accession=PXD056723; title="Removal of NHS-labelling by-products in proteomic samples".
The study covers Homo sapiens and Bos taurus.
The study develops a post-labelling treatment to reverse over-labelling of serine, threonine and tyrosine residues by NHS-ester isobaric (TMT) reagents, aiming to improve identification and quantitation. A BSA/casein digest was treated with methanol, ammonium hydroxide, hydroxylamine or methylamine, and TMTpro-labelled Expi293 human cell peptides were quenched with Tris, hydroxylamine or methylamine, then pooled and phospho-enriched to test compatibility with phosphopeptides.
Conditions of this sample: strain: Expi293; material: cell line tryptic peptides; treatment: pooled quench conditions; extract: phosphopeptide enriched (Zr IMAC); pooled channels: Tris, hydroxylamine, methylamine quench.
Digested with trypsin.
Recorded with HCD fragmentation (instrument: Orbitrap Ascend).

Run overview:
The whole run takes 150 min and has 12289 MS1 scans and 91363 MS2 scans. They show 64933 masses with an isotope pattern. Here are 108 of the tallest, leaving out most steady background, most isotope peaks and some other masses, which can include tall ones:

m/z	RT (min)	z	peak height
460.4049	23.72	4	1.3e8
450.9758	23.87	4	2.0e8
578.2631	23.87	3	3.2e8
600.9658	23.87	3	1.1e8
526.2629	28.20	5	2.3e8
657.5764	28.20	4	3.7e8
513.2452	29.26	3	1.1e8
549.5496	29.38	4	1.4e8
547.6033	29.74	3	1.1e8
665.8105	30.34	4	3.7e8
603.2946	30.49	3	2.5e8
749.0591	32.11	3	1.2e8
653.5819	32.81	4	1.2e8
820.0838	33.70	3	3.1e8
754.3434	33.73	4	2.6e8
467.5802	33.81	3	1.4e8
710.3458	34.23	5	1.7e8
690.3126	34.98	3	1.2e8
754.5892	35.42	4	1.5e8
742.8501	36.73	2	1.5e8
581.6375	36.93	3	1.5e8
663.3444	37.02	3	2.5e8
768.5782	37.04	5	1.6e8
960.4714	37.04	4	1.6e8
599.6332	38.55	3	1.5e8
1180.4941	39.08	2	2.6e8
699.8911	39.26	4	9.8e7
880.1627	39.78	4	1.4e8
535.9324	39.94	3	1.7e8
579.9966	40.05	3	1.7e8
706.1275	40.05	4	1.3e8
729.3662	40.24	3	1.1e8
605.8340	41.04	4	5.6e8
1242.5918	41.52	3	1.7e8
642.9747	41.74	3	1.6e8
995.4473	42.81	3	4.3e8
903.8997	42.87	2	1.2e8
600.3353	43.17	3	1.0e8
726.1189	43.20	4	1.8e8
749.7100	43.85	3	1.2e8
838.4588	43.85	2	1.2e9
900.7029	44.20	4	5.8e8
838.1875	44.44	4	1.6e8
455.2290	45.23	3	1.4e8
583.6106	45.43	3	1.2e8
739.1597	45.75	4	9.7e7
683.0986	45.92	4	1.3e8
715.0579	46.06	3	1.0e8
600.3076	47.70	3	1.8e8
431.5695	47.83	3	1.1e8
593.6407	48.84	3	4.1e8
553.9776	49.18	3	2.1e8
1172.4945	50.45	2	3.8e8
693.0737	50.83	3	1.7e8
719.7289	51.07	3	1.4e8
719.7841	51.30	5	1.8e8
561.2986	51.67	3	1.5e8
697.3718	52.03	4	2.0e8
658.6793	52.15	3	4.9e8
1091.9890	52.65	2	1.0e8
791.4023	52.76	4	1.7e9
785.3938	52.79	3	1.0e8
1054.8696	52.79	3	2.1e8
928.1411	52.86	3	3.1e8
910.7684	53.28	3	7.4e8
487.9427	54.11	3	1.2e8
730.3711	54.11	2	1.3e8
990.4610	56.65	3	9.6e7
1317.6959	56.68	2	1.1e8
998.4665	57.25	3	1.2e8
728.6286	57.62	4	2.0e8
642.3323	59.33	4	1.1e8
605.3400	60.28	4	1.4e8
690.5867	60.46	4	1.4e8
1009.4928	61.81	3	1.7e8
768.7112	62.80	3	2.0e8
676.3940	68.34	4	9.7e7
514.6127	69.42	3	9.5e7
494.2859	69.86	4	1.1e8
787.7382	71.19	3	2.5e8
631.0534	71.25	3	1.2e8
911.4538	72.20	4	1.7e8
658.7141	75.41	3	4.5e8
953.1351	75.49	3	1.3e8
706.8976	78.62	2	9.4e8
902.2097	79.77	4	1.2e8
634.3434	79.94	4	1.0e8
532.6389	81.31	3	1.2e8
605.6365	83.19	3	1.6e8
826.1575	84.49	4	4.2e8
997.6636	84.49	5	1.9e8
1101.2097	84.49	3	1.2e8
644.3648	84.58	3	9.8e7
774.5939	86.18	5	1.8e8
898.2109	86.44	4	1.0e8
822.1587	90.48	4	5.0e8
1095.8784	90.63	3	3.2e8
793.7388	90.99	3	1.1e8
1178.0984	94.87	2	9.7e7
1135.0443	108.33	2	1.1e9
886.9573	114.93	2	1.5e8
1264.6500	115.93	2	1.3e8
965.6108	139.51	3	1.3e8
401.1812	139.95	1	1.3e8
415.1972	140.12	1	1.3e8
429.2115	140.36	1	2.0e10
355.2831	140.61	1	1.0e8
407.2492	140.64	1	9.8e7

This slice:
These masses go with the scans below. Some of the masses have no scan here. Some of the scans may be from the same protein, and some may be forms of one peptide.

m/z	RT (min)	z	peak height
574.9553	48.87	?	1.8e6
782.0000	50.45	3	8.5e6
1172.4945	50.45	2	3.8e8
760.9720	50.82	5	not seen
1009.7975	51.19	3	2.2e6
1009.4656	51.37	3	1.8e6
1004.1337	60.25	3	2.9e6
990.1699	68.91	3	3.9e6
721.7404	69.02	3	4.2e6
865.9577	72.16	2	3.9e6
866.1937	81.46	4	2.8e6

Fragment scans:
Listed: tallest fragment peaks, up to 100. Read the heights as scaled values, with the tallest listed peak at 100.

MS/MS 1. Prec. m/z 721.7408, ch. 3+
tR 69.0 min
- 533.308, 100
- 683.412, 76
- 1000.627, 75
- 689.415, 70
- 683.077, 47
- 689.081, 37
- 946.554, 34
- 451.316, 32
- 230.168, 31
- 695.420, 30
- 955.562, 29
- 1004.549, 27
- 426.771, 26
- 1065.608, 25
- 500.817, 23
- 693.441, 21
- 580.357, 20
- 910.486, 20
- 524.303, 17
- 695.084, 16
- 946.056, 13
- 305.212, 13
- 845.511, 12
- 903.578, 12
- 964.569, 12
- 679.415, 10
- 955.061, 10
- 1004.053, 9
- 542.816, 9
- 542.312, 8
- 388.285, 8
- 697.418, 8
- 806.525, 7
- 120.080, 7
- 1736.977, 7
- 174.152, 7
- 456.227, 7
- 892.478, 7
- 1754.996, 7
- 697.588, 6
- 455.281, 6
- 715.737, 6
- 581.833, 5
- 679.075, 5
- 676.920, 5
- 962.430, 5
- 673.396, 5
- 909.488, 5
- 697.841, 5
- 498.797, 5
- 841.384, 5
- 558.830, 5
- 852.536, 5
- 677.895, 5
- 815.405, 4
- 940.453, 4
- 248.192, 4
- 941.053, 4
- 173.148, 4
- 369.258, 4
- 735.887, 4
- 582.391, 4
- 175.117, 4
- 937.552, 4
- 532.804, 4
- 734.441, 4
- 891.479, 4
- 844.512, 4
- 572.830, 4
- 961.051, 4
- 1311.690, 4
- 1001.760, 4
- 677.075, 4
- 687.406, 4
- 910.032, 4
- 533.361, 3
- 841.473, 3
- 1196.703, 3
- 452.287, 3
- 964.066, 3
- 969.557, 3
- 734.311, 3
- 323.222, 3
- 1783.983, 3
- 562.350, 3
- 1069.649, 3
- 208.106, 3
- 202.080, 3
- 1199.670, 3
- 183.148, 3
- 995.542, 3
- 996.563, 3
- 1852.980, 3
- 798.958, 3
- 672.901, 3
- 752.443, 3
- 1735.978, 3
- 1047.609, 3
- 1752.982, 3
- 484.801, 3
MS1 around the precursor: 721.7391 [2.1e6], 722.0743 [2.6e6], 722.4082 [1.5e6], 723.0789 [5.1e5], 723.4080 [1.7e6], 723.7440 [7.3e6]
Fragment matches: 451.32 [y1], 580.36 [y2], 693.44 [y3], 806.53 [y4], 903.58 [y5], 452.29 [y5 2+], 1000.63 [y6], 500.82 [y6 2+], 369.26 [b1 2+], 852.54 [b2], 426.77 [b2 2+], 455.28 [b3 2+], 498.80 [b4 2+], 735.89 [b8 2+], 562.35 [y2-H2O], 1069.65 [y7-H3PO4], 1065.61 [b5-H3PO4], 533.31 [b5-H3PO4 2+], 581.83 [b6-H3PO4 2+], 689.08 [precursor-H3PO4 3+], 715.74 [precursor-H2O 3+], 305.21 [intact tag], 689.42 [precursor-H3PO4 3+ isotope]
Proposed sequence: [+304.2071]-K[+304.2071]DGSS[+79.9663]PPLLEK[+304.2071] 98%
Protein: BCL-6 corepressor (BCOR, Q6W2J9)

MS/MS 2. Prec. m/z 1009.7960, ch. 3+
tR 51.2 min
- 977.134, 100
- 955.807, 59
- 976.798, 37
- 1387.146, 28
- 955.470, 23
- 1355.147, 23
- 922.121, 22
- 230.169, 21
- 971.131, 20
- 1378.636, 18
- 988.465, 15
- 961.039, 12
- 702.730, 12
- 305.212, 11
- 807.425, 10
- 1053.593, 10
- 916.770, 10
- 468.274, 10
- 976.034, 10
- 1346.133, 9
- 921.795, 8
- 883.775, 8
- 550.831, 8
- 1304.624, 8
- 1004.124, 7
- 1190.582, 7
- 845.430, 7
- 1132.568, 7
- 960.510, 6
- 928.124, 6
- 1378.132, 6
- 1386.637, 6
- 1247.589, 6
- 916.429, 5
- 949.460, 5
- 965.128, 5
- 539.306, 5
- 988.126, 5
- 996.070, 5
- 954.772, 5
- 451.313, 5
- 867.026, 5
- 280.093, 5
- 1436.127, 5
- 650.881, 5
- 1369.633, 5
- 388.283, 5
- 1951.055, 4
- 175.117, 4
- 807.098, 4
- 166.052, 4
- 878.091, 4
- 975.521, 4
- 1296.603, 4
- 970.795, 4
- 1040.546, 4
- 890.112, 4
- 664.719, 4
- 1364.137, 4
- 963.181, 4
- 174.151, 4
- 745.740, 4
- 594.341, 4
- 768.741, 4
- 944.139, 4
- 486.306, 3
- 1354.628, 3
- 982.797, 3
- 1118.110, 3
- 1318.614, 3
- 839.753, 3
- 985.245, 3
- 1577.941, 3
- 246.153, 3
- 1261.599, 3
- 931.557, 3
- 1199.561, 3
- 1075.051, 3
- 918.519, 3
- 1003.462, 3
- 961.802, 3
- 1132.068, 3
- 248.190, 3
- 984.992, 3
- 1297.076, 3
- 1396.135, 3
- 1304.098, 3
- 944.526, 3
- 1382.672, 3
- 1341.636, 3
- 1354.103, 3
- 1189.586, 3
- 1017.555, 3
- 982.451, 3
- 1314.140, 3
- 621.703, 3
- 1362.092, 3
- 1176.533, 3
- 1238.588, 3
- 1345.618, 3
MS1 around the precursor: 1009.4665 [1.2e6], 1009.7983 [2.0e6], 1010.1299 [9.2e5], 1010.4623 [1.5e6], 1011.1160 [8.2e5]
Fragment matches: 166.05 [y1], 280.09 [y2], 468.27 [b1], 539.31 [b2], 486.31 [b3 2+], 550.83 [b4 2+], 594.34 [b5 2+], 650.88 [b6 2+], 867.03 [b7 2+], 931.56 [b8 2+], 996.07 [b9 2+], 1053.59 [b10 2+], 1118.11 [b11 2+], 976.80 [precursor-H3PO4 3+], 988.13 [precursor-CH4SO 3+], 1003.46 [precursor-H2O 3+], 305.21 [intact tag], 977.13 [precursor-H3PO4 3+ isotope], 988.47 [precursor-CH4SO 3+ isotope]
Proposed sequence: [+304.2071]-YAK[+304.2071]ESLK[+304.2071]EEDES[+79.9663]DDDNM[+15.9949] with an M+1 precursor 85%; or another sequence or form 15%
Protein: Proteasome subunit alpha type-3 (PSMA3, P25788)

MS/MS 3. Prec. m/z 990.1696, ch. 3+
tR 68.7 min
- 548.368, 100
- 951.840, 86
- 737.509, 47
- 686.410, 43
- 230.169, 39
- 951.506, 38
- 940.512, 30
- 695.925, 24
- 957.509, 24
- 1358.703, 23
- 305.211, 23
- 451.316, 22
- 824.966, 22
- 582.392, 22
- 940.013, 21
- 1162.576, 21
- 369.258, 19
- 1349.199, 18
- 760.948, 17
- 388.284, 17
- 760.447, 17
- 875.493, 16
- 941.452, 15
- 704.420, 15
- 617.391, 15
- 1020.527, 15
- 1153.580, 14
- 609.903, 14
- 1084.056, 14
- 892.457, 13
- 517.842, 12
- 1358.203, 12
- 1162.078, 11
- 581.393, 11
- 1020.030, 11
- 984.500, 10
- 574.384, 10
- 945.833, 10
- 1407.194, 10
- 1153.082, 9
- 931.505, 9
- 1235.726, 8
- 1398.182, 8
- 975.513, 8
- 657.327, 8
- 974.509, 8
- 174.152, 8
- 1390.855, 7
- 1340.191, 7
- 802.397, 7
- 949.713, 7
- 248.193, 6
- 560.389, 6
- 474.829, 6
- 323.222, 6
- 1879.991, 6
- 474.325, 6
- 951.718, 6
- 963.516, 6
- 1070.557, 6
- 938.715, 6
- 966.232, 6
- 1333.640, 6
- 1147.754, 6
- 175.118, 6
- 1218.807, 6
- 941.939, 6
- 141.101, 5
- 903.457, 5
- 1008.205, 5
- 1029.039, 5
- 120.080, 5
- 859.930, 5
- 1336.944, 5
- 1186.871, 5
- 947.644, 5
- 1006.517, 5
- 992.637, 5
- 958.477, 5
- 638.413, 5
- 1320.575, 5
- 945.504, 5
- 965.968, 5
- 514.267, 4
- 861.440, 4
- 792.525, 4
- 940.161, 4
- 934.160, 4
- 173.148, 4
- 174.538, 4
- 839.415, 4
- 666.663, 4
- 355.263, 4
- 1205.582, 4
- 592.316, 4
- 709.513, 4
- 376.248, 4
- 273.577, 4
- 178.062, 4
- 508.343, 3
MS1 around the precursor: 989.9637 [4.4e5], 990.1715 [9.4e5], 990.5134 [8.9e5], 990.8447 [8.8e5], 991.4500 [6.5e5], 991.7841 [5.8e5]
Fragment matches: 451.32 [y1], 548.37 [y2], 802.40 [y4], 1320.58 [y8], 737.51 [b1], 369.26 [b1 2+], 947.64 [b3], 474.33 [b3 2+], 517.84 [b4 2+], 1147.75 [b5], 574.38 [b5 2+], 1218.81 [b6], 609.90 [b6 2+], 638.41 [b7 2+], 1390.86 [b8], 695.93 [b8 2+], 760.45 [b9 2+], 824.97 [b10 2+], 875.49 [b11 2+], 940.01 [b12 2+], 1020.03 [b13 2+], 1084.06 [b14 2+], 617.39 [y3-H3PO4], 704.42 [y4-H3PO4], 931.51 [b12-NH3 2+], 1162.08 [b16-H3PO4 2+], 709.51 [a1], 957.51 [precursor-H3PO4 3+], 984.50 [precursor-NH3 3+], 305.21 [intact tag], 474.83 [b3 2+ isotope], 760.95 [b9 2+ isotope], 940.51 [b12 2+ isotope], 1020.53 [b13 2+ isotope], 1162.58 [b16-H3PO4 2+ isotope]
Proposed sequence: [+304.2071]-K[+304.2071]PLSLAGDEETEC[+57.0215]QSS[+79.9663]PK[+304.2071] 95%
Protein: tRNA 2'-phosphotransferase 1 (TRPT1, Q86TN4)

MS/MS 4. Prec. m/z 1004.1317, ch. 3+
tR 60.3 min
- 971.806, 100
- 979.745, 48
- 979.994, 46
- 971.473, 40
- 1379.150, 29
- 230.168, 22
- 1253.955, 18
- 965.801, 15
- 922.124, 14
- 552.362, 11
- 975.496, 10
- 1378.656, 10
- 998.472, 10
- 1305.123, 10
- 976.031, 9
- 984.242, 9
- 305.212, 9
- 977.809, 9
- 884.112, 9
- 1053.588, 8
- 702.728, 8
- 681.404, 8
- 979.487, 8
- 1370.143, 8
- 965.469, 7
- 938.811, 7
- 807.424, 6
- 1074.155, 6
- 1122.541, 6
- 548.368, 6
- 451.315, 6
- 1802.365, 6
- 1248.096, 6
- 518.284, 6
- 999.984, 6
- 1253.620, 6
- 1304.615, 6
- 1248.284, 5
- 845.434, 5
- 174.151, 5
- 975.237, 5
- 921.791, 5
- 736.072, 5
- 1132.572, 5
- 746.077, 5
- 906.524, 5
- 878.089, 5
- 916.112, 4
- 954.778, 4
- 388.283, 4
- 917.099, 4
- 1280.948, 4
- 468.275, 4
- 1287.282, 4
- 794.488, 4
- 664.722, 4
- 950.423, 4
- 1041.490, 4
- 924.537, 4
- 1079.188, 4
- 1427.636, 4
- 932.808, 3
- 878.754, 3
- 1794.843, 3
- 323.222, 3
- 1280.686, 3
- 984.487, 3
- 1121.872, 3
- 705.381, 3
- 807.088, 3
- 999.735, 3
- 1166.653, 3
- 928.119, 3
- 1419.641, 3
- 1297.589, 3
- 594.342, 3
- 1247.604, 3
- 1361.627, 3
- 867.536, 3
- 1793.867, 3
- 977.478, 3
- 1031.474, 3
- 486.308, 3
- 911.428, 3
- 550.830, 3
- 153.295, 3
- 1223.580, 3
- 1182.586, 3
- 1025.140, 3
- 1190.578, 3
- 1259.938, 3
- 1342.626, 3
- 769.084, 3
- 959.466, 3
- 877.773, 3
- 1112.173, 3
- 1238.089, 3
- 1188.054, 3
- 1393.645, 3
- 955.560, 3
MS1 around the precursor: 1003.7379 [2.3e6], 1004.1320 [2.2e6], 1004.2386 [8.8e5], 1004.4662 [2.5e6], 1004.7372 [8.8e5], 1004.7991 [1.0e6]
Fragment matches: 468.28 [b1], 486.31 [b3 2+], 550.83 [b4 2+], 594.34 [b5 2+], 1053.59 [b10 2+], 971.47 [precursor-H3PO4 3+], 305.21 [intact tag], 971.81 [precursor-H3PO4 3+ isotope]
Proposed sequence: [+304.2071]-YAK[+304.2071]ESLK[+304.2071]EEDES[+79.9663]DDDNM 90%
Protein: Proteasome subunit alpha type-3 (PSMA3, P25788)

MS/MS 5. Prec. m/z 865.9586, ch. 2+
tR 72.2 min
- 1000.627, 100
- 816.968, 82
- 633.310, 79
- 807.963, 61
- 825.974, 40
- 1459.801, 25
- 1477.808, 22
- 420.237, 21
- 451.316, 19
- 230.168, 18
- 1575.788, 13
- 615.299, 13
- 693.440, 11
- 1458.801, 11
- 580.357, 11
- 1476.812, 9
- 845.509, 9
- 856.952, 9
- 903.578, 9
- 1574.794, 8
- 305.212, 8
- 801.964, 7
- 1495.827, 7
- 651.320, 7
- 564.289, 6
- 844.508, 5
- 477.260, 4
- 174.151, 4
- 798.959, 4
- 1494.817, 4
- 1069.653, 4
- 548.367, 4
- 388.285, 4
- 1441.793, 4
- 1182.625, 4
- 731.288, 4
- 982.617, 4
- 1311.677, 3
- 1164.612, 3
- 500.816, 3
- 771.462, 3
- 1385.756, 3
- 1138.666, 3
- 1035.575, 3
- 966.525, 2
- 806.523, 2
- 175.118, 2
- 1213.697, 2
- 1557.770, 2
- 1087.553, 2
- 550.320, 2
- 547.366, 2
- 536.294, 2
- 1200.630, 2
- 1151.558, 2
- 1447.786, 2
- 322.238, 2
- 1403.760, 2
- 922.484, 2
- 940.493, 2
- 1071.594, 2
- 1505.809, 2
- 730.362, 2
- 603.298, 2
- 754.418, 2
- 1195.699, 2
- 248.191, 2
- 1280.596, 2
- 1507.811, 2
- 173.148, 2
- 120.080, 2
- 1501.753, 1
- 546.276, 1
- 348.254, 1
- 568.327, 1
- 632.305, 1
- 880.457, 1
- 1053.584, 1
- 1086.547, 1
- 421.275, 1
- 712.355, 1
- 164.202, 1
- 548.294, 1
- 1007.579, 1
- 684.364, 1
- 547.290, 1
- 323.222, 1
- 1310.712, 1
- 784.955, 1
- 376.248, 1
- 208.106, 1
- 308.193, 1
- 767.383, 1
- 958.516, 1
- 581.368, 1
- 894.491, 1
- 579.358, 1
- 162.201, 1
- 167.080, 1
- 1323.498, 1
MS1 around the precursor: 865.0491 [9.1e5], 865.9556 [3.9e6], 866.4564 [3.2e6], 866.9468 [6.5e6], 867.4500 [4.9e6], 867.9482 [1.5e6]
Compared with scan 1, this peptide measures about 432.30 Da lighter. Recurring here: that scan's y1, y2, y3, y4, y5, y6 and y6 2+. Moved by the same mass: that scan's b2 to 420.24 (b1 here).
Fragment matches: 451.32 [y1], 580.36 [y2], 693.44 [y3], 806.52 [y4], 903.58 [y5], 1000.63 [y6], 500.82 [y6 2+], 1311.68 [y9], 420.24 [b1], 477.26 [b2], 564.29 [b3], 731.29 [b4], 1151.56 [b8], 1280.60 [b9], 982.62 [y6-H2O], 1069.65 [y7-H3PO4], 1213.70 [y9-H3PO4], 546.28 [b3-H2O], 633.31 [b4-H3PO4], 730.36 [b5-H3PO4], 940.49 [b7-H3PO4], 1053.58 [b8-H3PO4], 1182.63 [b9-H3PO4], 536.29 [a3], 816.97 [precursor-H3PO4 2+], 856.95 [precursor-H2O 2+], 308.19 [int PPL], 421.28 [int PPLL], 550.32 [int PPLLE], 305.21 [intact tag]
Proposed sequence: [+304.2071]-DGSS[+79.9663]PPLLEK[+304.2071] 99%
Protein: BCL-6 corepressor (BCOR, Q6W2J9)

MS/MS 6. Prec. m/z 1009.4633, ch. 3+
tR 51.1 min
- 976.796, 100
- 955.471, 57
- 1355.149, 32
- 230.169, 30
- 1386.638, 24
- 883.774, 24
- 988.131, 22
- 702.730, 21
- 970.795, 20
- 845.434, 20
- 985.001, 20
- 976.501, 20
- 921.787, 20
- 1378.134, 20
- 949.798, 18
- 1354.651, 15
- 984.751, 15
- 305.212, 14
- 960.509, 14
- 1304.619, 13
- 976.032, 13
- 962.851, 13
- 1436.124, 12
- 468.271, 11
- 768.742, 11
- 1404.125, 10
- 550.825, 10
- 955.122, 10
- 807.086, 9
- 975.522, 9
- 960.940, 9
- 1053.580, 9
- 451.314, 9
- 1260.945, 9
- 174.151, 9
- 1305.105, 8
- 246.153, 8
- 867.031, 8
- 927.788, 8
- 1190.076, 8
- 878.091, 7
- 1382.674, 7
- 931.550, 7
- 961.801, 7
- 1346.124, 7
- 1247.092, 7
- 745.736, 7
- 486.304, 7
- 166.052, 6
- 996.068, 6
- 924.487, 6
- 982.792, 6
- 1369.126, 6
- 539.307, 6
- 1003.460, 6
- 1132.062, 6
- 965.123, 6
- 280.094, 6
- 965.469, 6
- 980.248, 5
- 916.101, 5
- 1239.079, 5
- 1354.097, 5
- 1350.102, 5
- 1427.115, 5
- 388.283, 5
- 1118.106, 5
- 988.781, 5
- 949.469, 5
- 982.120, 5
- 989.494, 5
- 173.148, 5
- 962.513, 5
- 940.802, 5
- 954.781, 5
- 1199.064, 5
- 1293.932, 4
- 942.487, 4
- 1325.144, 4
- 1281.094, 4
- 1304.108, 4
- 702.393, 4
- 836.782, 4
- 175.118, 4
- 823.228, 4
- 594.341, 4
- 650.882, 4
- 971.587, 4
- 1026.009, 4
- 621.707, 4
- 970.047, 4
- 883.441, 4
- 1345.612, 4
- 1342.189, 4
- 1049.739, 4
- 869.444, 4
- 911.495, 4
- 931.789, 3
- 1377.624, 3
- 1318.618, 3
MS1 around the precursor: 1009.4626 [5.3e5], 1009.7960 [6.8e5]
Against scan 4, this peptide measures about 15.99 Da heavier. Shared peaks include scan 4's b1, b3 2+, b4 2+, b5 2+ and b10 2+.
Fragment matches: 166.05 [y1], 280.09 [y2], 468.27 [b1], 539.31 [b2], 486.30 [b3 2+], 550.83 [b4 2+], 594.34 [b5 2+], 650.88 [b6 2+], 867.03 [b7 2+], 931.55 [b8 2+], 996.07 [b9 2+], 1053.58 [b10 2+], 1118.11 [b11 2+], 823.23 [y7-H3PO4], 1325.14 [b15-H3PO4 2+], 976.80 [precursor-H3PO4 3+], 988.13 [precursor-CH4SO 3+], 1003.46 [precursor-H2O 3+], 305.21 [intact tag]
Proposed sequence: [+304.2071]-YAK[+304.2071]ESLK[+304.2071]EEDES[+79.9663]DDDNM[+15.9949] 99%
Protein: Proteasome subunit alpha type-3 (PSMA3, P25788)

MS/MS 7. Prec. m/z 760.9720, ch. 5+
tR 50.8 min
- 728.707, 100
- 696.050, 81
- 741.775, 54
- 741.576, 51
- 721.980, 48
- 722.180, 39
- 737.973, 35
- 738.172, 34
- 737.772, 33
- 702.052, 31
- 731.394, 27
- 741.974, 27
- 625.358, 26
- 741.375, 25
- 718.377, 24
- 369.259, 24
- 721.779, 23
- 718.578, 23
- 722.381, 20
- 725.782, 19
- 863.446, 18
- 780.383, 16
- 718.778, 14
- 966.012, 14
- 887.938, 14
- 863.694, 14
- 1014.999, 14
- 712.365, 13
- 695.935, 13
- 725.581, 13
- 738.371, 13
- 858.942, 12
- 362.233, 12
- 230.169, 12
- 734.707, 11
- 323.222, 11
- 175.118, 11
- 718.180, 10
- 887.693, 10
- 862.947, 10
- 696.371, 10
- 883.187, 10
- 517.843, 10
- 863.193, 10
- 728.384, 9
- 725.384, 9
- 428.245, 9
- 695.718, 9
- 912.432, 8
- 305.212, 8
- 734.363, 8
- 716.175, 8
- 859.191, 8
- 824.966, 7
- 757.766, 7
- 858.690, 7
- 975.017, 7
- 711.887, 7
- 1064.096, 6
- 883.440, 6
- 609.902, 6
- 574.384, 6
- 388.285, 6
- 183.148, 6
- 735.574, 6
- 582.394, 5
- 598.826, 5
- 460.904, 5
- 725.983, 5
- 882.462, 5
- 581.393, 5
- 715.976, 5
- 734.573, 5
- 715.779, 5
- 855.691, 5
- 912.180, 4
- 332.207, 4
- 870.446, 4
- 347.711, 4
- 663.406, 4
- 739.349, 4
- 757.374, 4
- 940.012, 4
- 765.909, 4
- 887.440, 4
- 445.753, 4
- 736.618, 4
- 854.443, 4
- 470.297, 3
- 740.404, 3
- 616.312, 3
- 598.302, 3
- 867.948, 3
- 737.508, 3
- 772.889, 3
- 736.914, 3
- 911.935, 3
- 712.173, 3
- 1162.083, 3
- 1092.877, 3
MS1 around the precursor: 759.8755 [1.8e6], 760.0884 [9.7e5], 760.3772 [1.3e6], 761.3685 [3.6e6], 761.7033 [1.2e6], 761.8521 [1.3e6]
Fragment matches: 175.12 [y1], 460.90 [y8 3+], 734.36 [y9 2+], 737.51 [b1], 369.26 [b1 2+], 517.84 [b4 2+], 574.38 [b5 2+], 609.90 [b6 2+], 824.97 [b10 2+], 940.01 [b12 2+], 616.31 [y5-H3PO4], 1162.08 [b16-H3PO4 2+], 741.38 [precursor-H3PO4 5+], 757.37 [precursor-H2O 5+], 305.21 [intact tag], 741.58 [precursor-H3PO4 5+ isotope], 741.78 [precursor-H3PO4 5+ 2nd isotope], 741.97 [precursor-H3PO4 5+ 3rd isotope]
Proposed sequence: [+304.2071]-K[+304.2071]PLSLAGDEETEC[+57.0215]QS[+79.9663]SPK[+304.2071]HSS[+79.9663]RER 20%; or [+304.2071]-K[+304.2071]PLSLAGDEETEC[+57.0215]QS[+79.9663]SPK[+304.2071]HS[+79.9663]SRER 20%; or [+304.2071]-K[+304.2071]PLSLAGDEETEC[+57.0215]QSS[+79.9663]PK[+304.2071]HSS[+79.9663]RER 15%; or [+304.2071]-K[+304.2071]PLSLAGDEETEC[+57.0215]QSS[+79.9663]PK[+304.2071]HS[+79.9663]SRER 15%; or another sequence or form 30%
The fragments leave the site open.
Protein: tRNA 2'-phosphotransferase 1 (TRPT1, Q86TN4), if the peptide is right

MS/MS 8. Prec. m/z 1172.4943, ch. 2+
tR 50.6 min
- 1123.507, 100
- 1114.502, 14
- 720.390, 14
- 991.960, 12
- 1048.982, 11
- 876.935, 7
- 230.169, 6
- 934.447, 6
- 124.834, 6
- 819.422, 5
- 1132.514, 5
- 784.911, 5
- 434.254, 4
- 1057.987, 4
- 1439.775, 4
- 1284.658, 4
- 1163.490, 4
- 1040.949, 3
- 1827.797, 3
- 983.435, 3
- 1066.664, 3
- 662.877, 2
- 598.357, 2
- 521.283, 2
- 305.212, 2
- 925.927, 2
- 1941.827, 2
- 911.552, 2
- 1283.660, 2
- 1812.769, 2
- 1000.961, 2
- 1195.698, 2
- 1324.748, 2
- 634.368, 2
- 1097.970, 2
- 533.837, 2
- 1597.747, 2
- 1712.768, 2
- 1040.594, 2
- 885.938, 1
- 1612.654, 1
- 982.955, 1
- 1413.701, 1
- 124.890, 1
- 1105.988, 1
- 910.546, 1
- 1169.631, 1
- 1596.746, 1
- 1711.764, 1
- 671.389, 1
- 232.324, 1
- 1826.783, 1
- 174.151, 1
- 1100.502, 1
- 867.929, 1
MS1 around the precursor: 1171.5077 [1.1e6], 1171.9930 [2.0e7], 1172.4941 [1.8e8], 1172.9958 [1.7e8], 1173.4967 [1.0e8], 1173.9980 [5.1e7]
Fragment matches: 434.25 [b1], 521.28 [b2], 634.37 [b3], 1066.66 [b4], 1195.70 [b5], 1324.75 [b6], 1439.78 [b7], 720.39 [b7 2+], 784.91 [b8 2+], 925.93 [b10 2+], 983.44 [b11 2+], 1040.95 [b12 2+], 1097.97 [b13 2+], 1612.65 [y11-H3PO4], 1812.77 [y13-H3PO4], 819.42 [b9-H3PO4 2+], 876.94 [b10-H3PO4 2+], 934.45 [b11-H3PO4 2+], 991.96 [b12-H3PO4 2+], 1048.98 [b13-H3PO4 2+], 1123.51 [precursor-H3PO4 2+], 1163.49 [precursor-H2O 2+], 305.21 [intact tag]
Proposed sequence: [+304.2071]-ESLK[+304.2071]EEDES[+79.9663]DDDNM 99%
Protein: Proteasome subunit alpha type-3 (PSMA3, P25788)

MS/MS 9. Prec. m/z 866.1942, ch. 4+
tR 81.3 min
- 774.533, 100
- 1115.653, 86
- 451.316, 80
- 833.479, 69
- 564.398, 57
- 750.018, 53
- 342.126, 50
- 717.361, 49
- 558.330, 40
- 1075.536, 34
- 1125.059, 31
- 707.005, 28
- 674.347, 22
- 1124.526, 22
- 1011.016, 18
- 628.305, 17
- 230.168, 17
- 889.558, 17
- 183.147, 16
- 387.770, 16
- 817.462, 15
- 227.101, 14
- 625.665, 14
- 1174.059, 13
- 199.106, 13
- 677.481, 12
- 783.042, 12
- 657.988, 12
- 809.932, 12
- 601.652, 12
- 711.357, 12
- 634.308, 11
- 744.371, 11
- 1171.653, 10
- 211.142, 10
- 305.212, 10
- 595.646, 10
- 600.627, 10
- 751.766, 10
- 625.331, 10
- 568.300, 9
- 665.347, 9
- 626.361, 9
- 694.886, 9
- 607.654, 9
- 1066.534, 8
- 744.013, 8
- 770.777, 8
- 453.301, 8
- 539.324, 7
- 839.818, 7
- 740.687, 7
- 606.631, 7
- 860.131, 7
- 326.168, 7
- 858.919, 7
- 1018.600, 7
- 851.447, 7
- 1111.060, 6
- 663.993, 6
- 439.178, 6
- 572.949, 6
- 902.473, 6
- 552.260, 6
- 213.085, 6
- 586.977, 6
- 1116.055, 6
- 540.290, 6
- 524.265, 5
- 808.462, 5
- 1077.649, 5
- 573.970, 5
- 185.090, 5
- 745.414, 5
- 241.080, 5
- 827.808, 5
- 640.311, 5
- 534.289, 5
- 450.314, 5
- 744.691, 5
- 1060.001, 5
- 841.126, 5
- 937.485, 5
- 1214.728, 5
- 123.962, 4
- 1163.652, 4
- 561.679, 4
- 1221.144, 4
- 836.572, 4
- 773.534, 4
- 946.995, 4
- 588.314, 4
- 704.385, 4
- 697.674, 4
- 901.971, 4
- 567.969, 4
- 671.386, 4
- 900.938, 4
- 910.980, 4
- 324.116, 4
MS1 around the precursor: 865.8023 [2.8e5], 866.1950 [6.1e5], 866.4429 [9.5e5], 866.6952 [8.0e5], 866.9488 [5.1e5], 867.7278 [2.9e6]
Fragment matches: 451.32 [y1], 564.40 [y2], 677.48 [y3], 774.53 [y4], 387.77 [y4 2+], 889.56 [y5], 1018.60 [y6], 1115.65 [y7], 558.33 [y7 2+], 1214.73 [y8], 836.57 [b2], 588.31 [b5 2+], 858.92 [b10 2+], 572.95 [b10 3+], 606.63 [b11 3+], 640.31 [b12 3+], 663.99 [b13 3+], 1060.00 [b14 2+], 707.01 [b14 3+], 1124.53 [b15 2+], 750.02 [b15 3+], 1174.06 [b16 2+], 783.04 [b16 3+], 453.30 [b3-H3PO4 2+], 1077.65 [b5-H3PO4], 539.32 [b5-H3PO4 2+], 626.36 [b7-H3PO4 2+], 694.89 [b8-H3PO4 2+], 745.41 [b9-H3PO4 2+], 809.93 [b10-H3PO4 2+], 910.98 [b12-H3PO4 2+], 1011.02 [b14-H3PO4 2+], 1075.54 [b15-H3PO4 2+], 183.15 [int PL-CO], 185.09 [int DP-CO], 199.11 [int PE-CO], 211.14 [int PL], 213.09 [int DP], 227.10 [int PE], 324.12 [int PED-H2O], 326.17 [int EVP], 342.13 [int PED], 439.18 [int PEDP], 552.26 [int PEDPL], 665.35 [int PEDPLL], 305.21 [intact tag]
Proposed sequence: [+304.2071]-K[+304.2071]VS[+79.9663]GDSSHTETTAEEVPEDPLLK[+304.2071] 99%
Protein: BCL-6 corepressor (BCOR, Q6W2J9)

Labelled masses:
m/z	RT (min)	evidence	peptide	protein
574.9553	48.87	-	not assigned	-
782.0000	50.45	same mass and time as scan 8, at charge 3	[+304.2071]-ESLK[+304.2071]EEDES[+79.9663]DDDNM	PSMA3
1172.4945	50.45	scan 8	[+304.2071]-ESLK[+304.2071]EEDES[+79.9663]DDDNM	PSMA3
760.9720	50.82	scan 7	[+304.2071]-K[+304.2071]PLSLAGDEETEC[+57.0215]QS[+79.9663]SPK[+304.2071]HSS[+79.9663]RER (only a guess)	TRPT1, if the peptide is right
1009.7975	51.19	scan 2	[+304.2071]-YAK[+304.2071]ESLK[+304.2071]EEDES[+79.9663]DDDNM[+15.9949] with an M+1 precursor	PSMA3
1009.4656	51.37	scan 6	[+304.2071]-YAK[+304.2071]ESLK[+304.2071]EEDES[+79.9663]DDDNM[+15.9949]	PSMA3
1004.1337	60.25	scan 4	[+304.2071]-YAK[+304.2071]ESLK[+304.2071]EEDES[+79.9663]DDDNM	PSMA3
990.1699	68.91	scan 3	[+304.2071]-K[+304.2071]PLSLAGDEETEC[+57.0215]QSS[+79.9663]PK[+304.2071]	TRPT1
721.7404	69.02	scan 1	[+304.2071]-K[+304.2071]DGSS[+79.9663]PPLLEK[+304.2071]	BCOR
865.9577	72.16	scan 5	[+304.2071]-DGSS[+79.9663]PPLLEK[+304.2071]	BCOR
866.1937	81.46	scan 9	[+304.2071]-K[+304.2071]VS[+79.9663]GDSSHTETTAEEVPEDPLLK[+304.2071]	BCOR

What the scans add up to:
- Scans 1, 5 and 9: 3 peptides of BCL-6 corepressor (BCOR, Q6W2J9). These scans cover residues 419-429 and 1137-1159 of its 1755 residues.
- Scans 2, 4, 6 and 8: 2 peptides of Proteasome subunit alpha type-3 (PSMA3, P25788). These scans cover residues 239-255 of its 255 residues.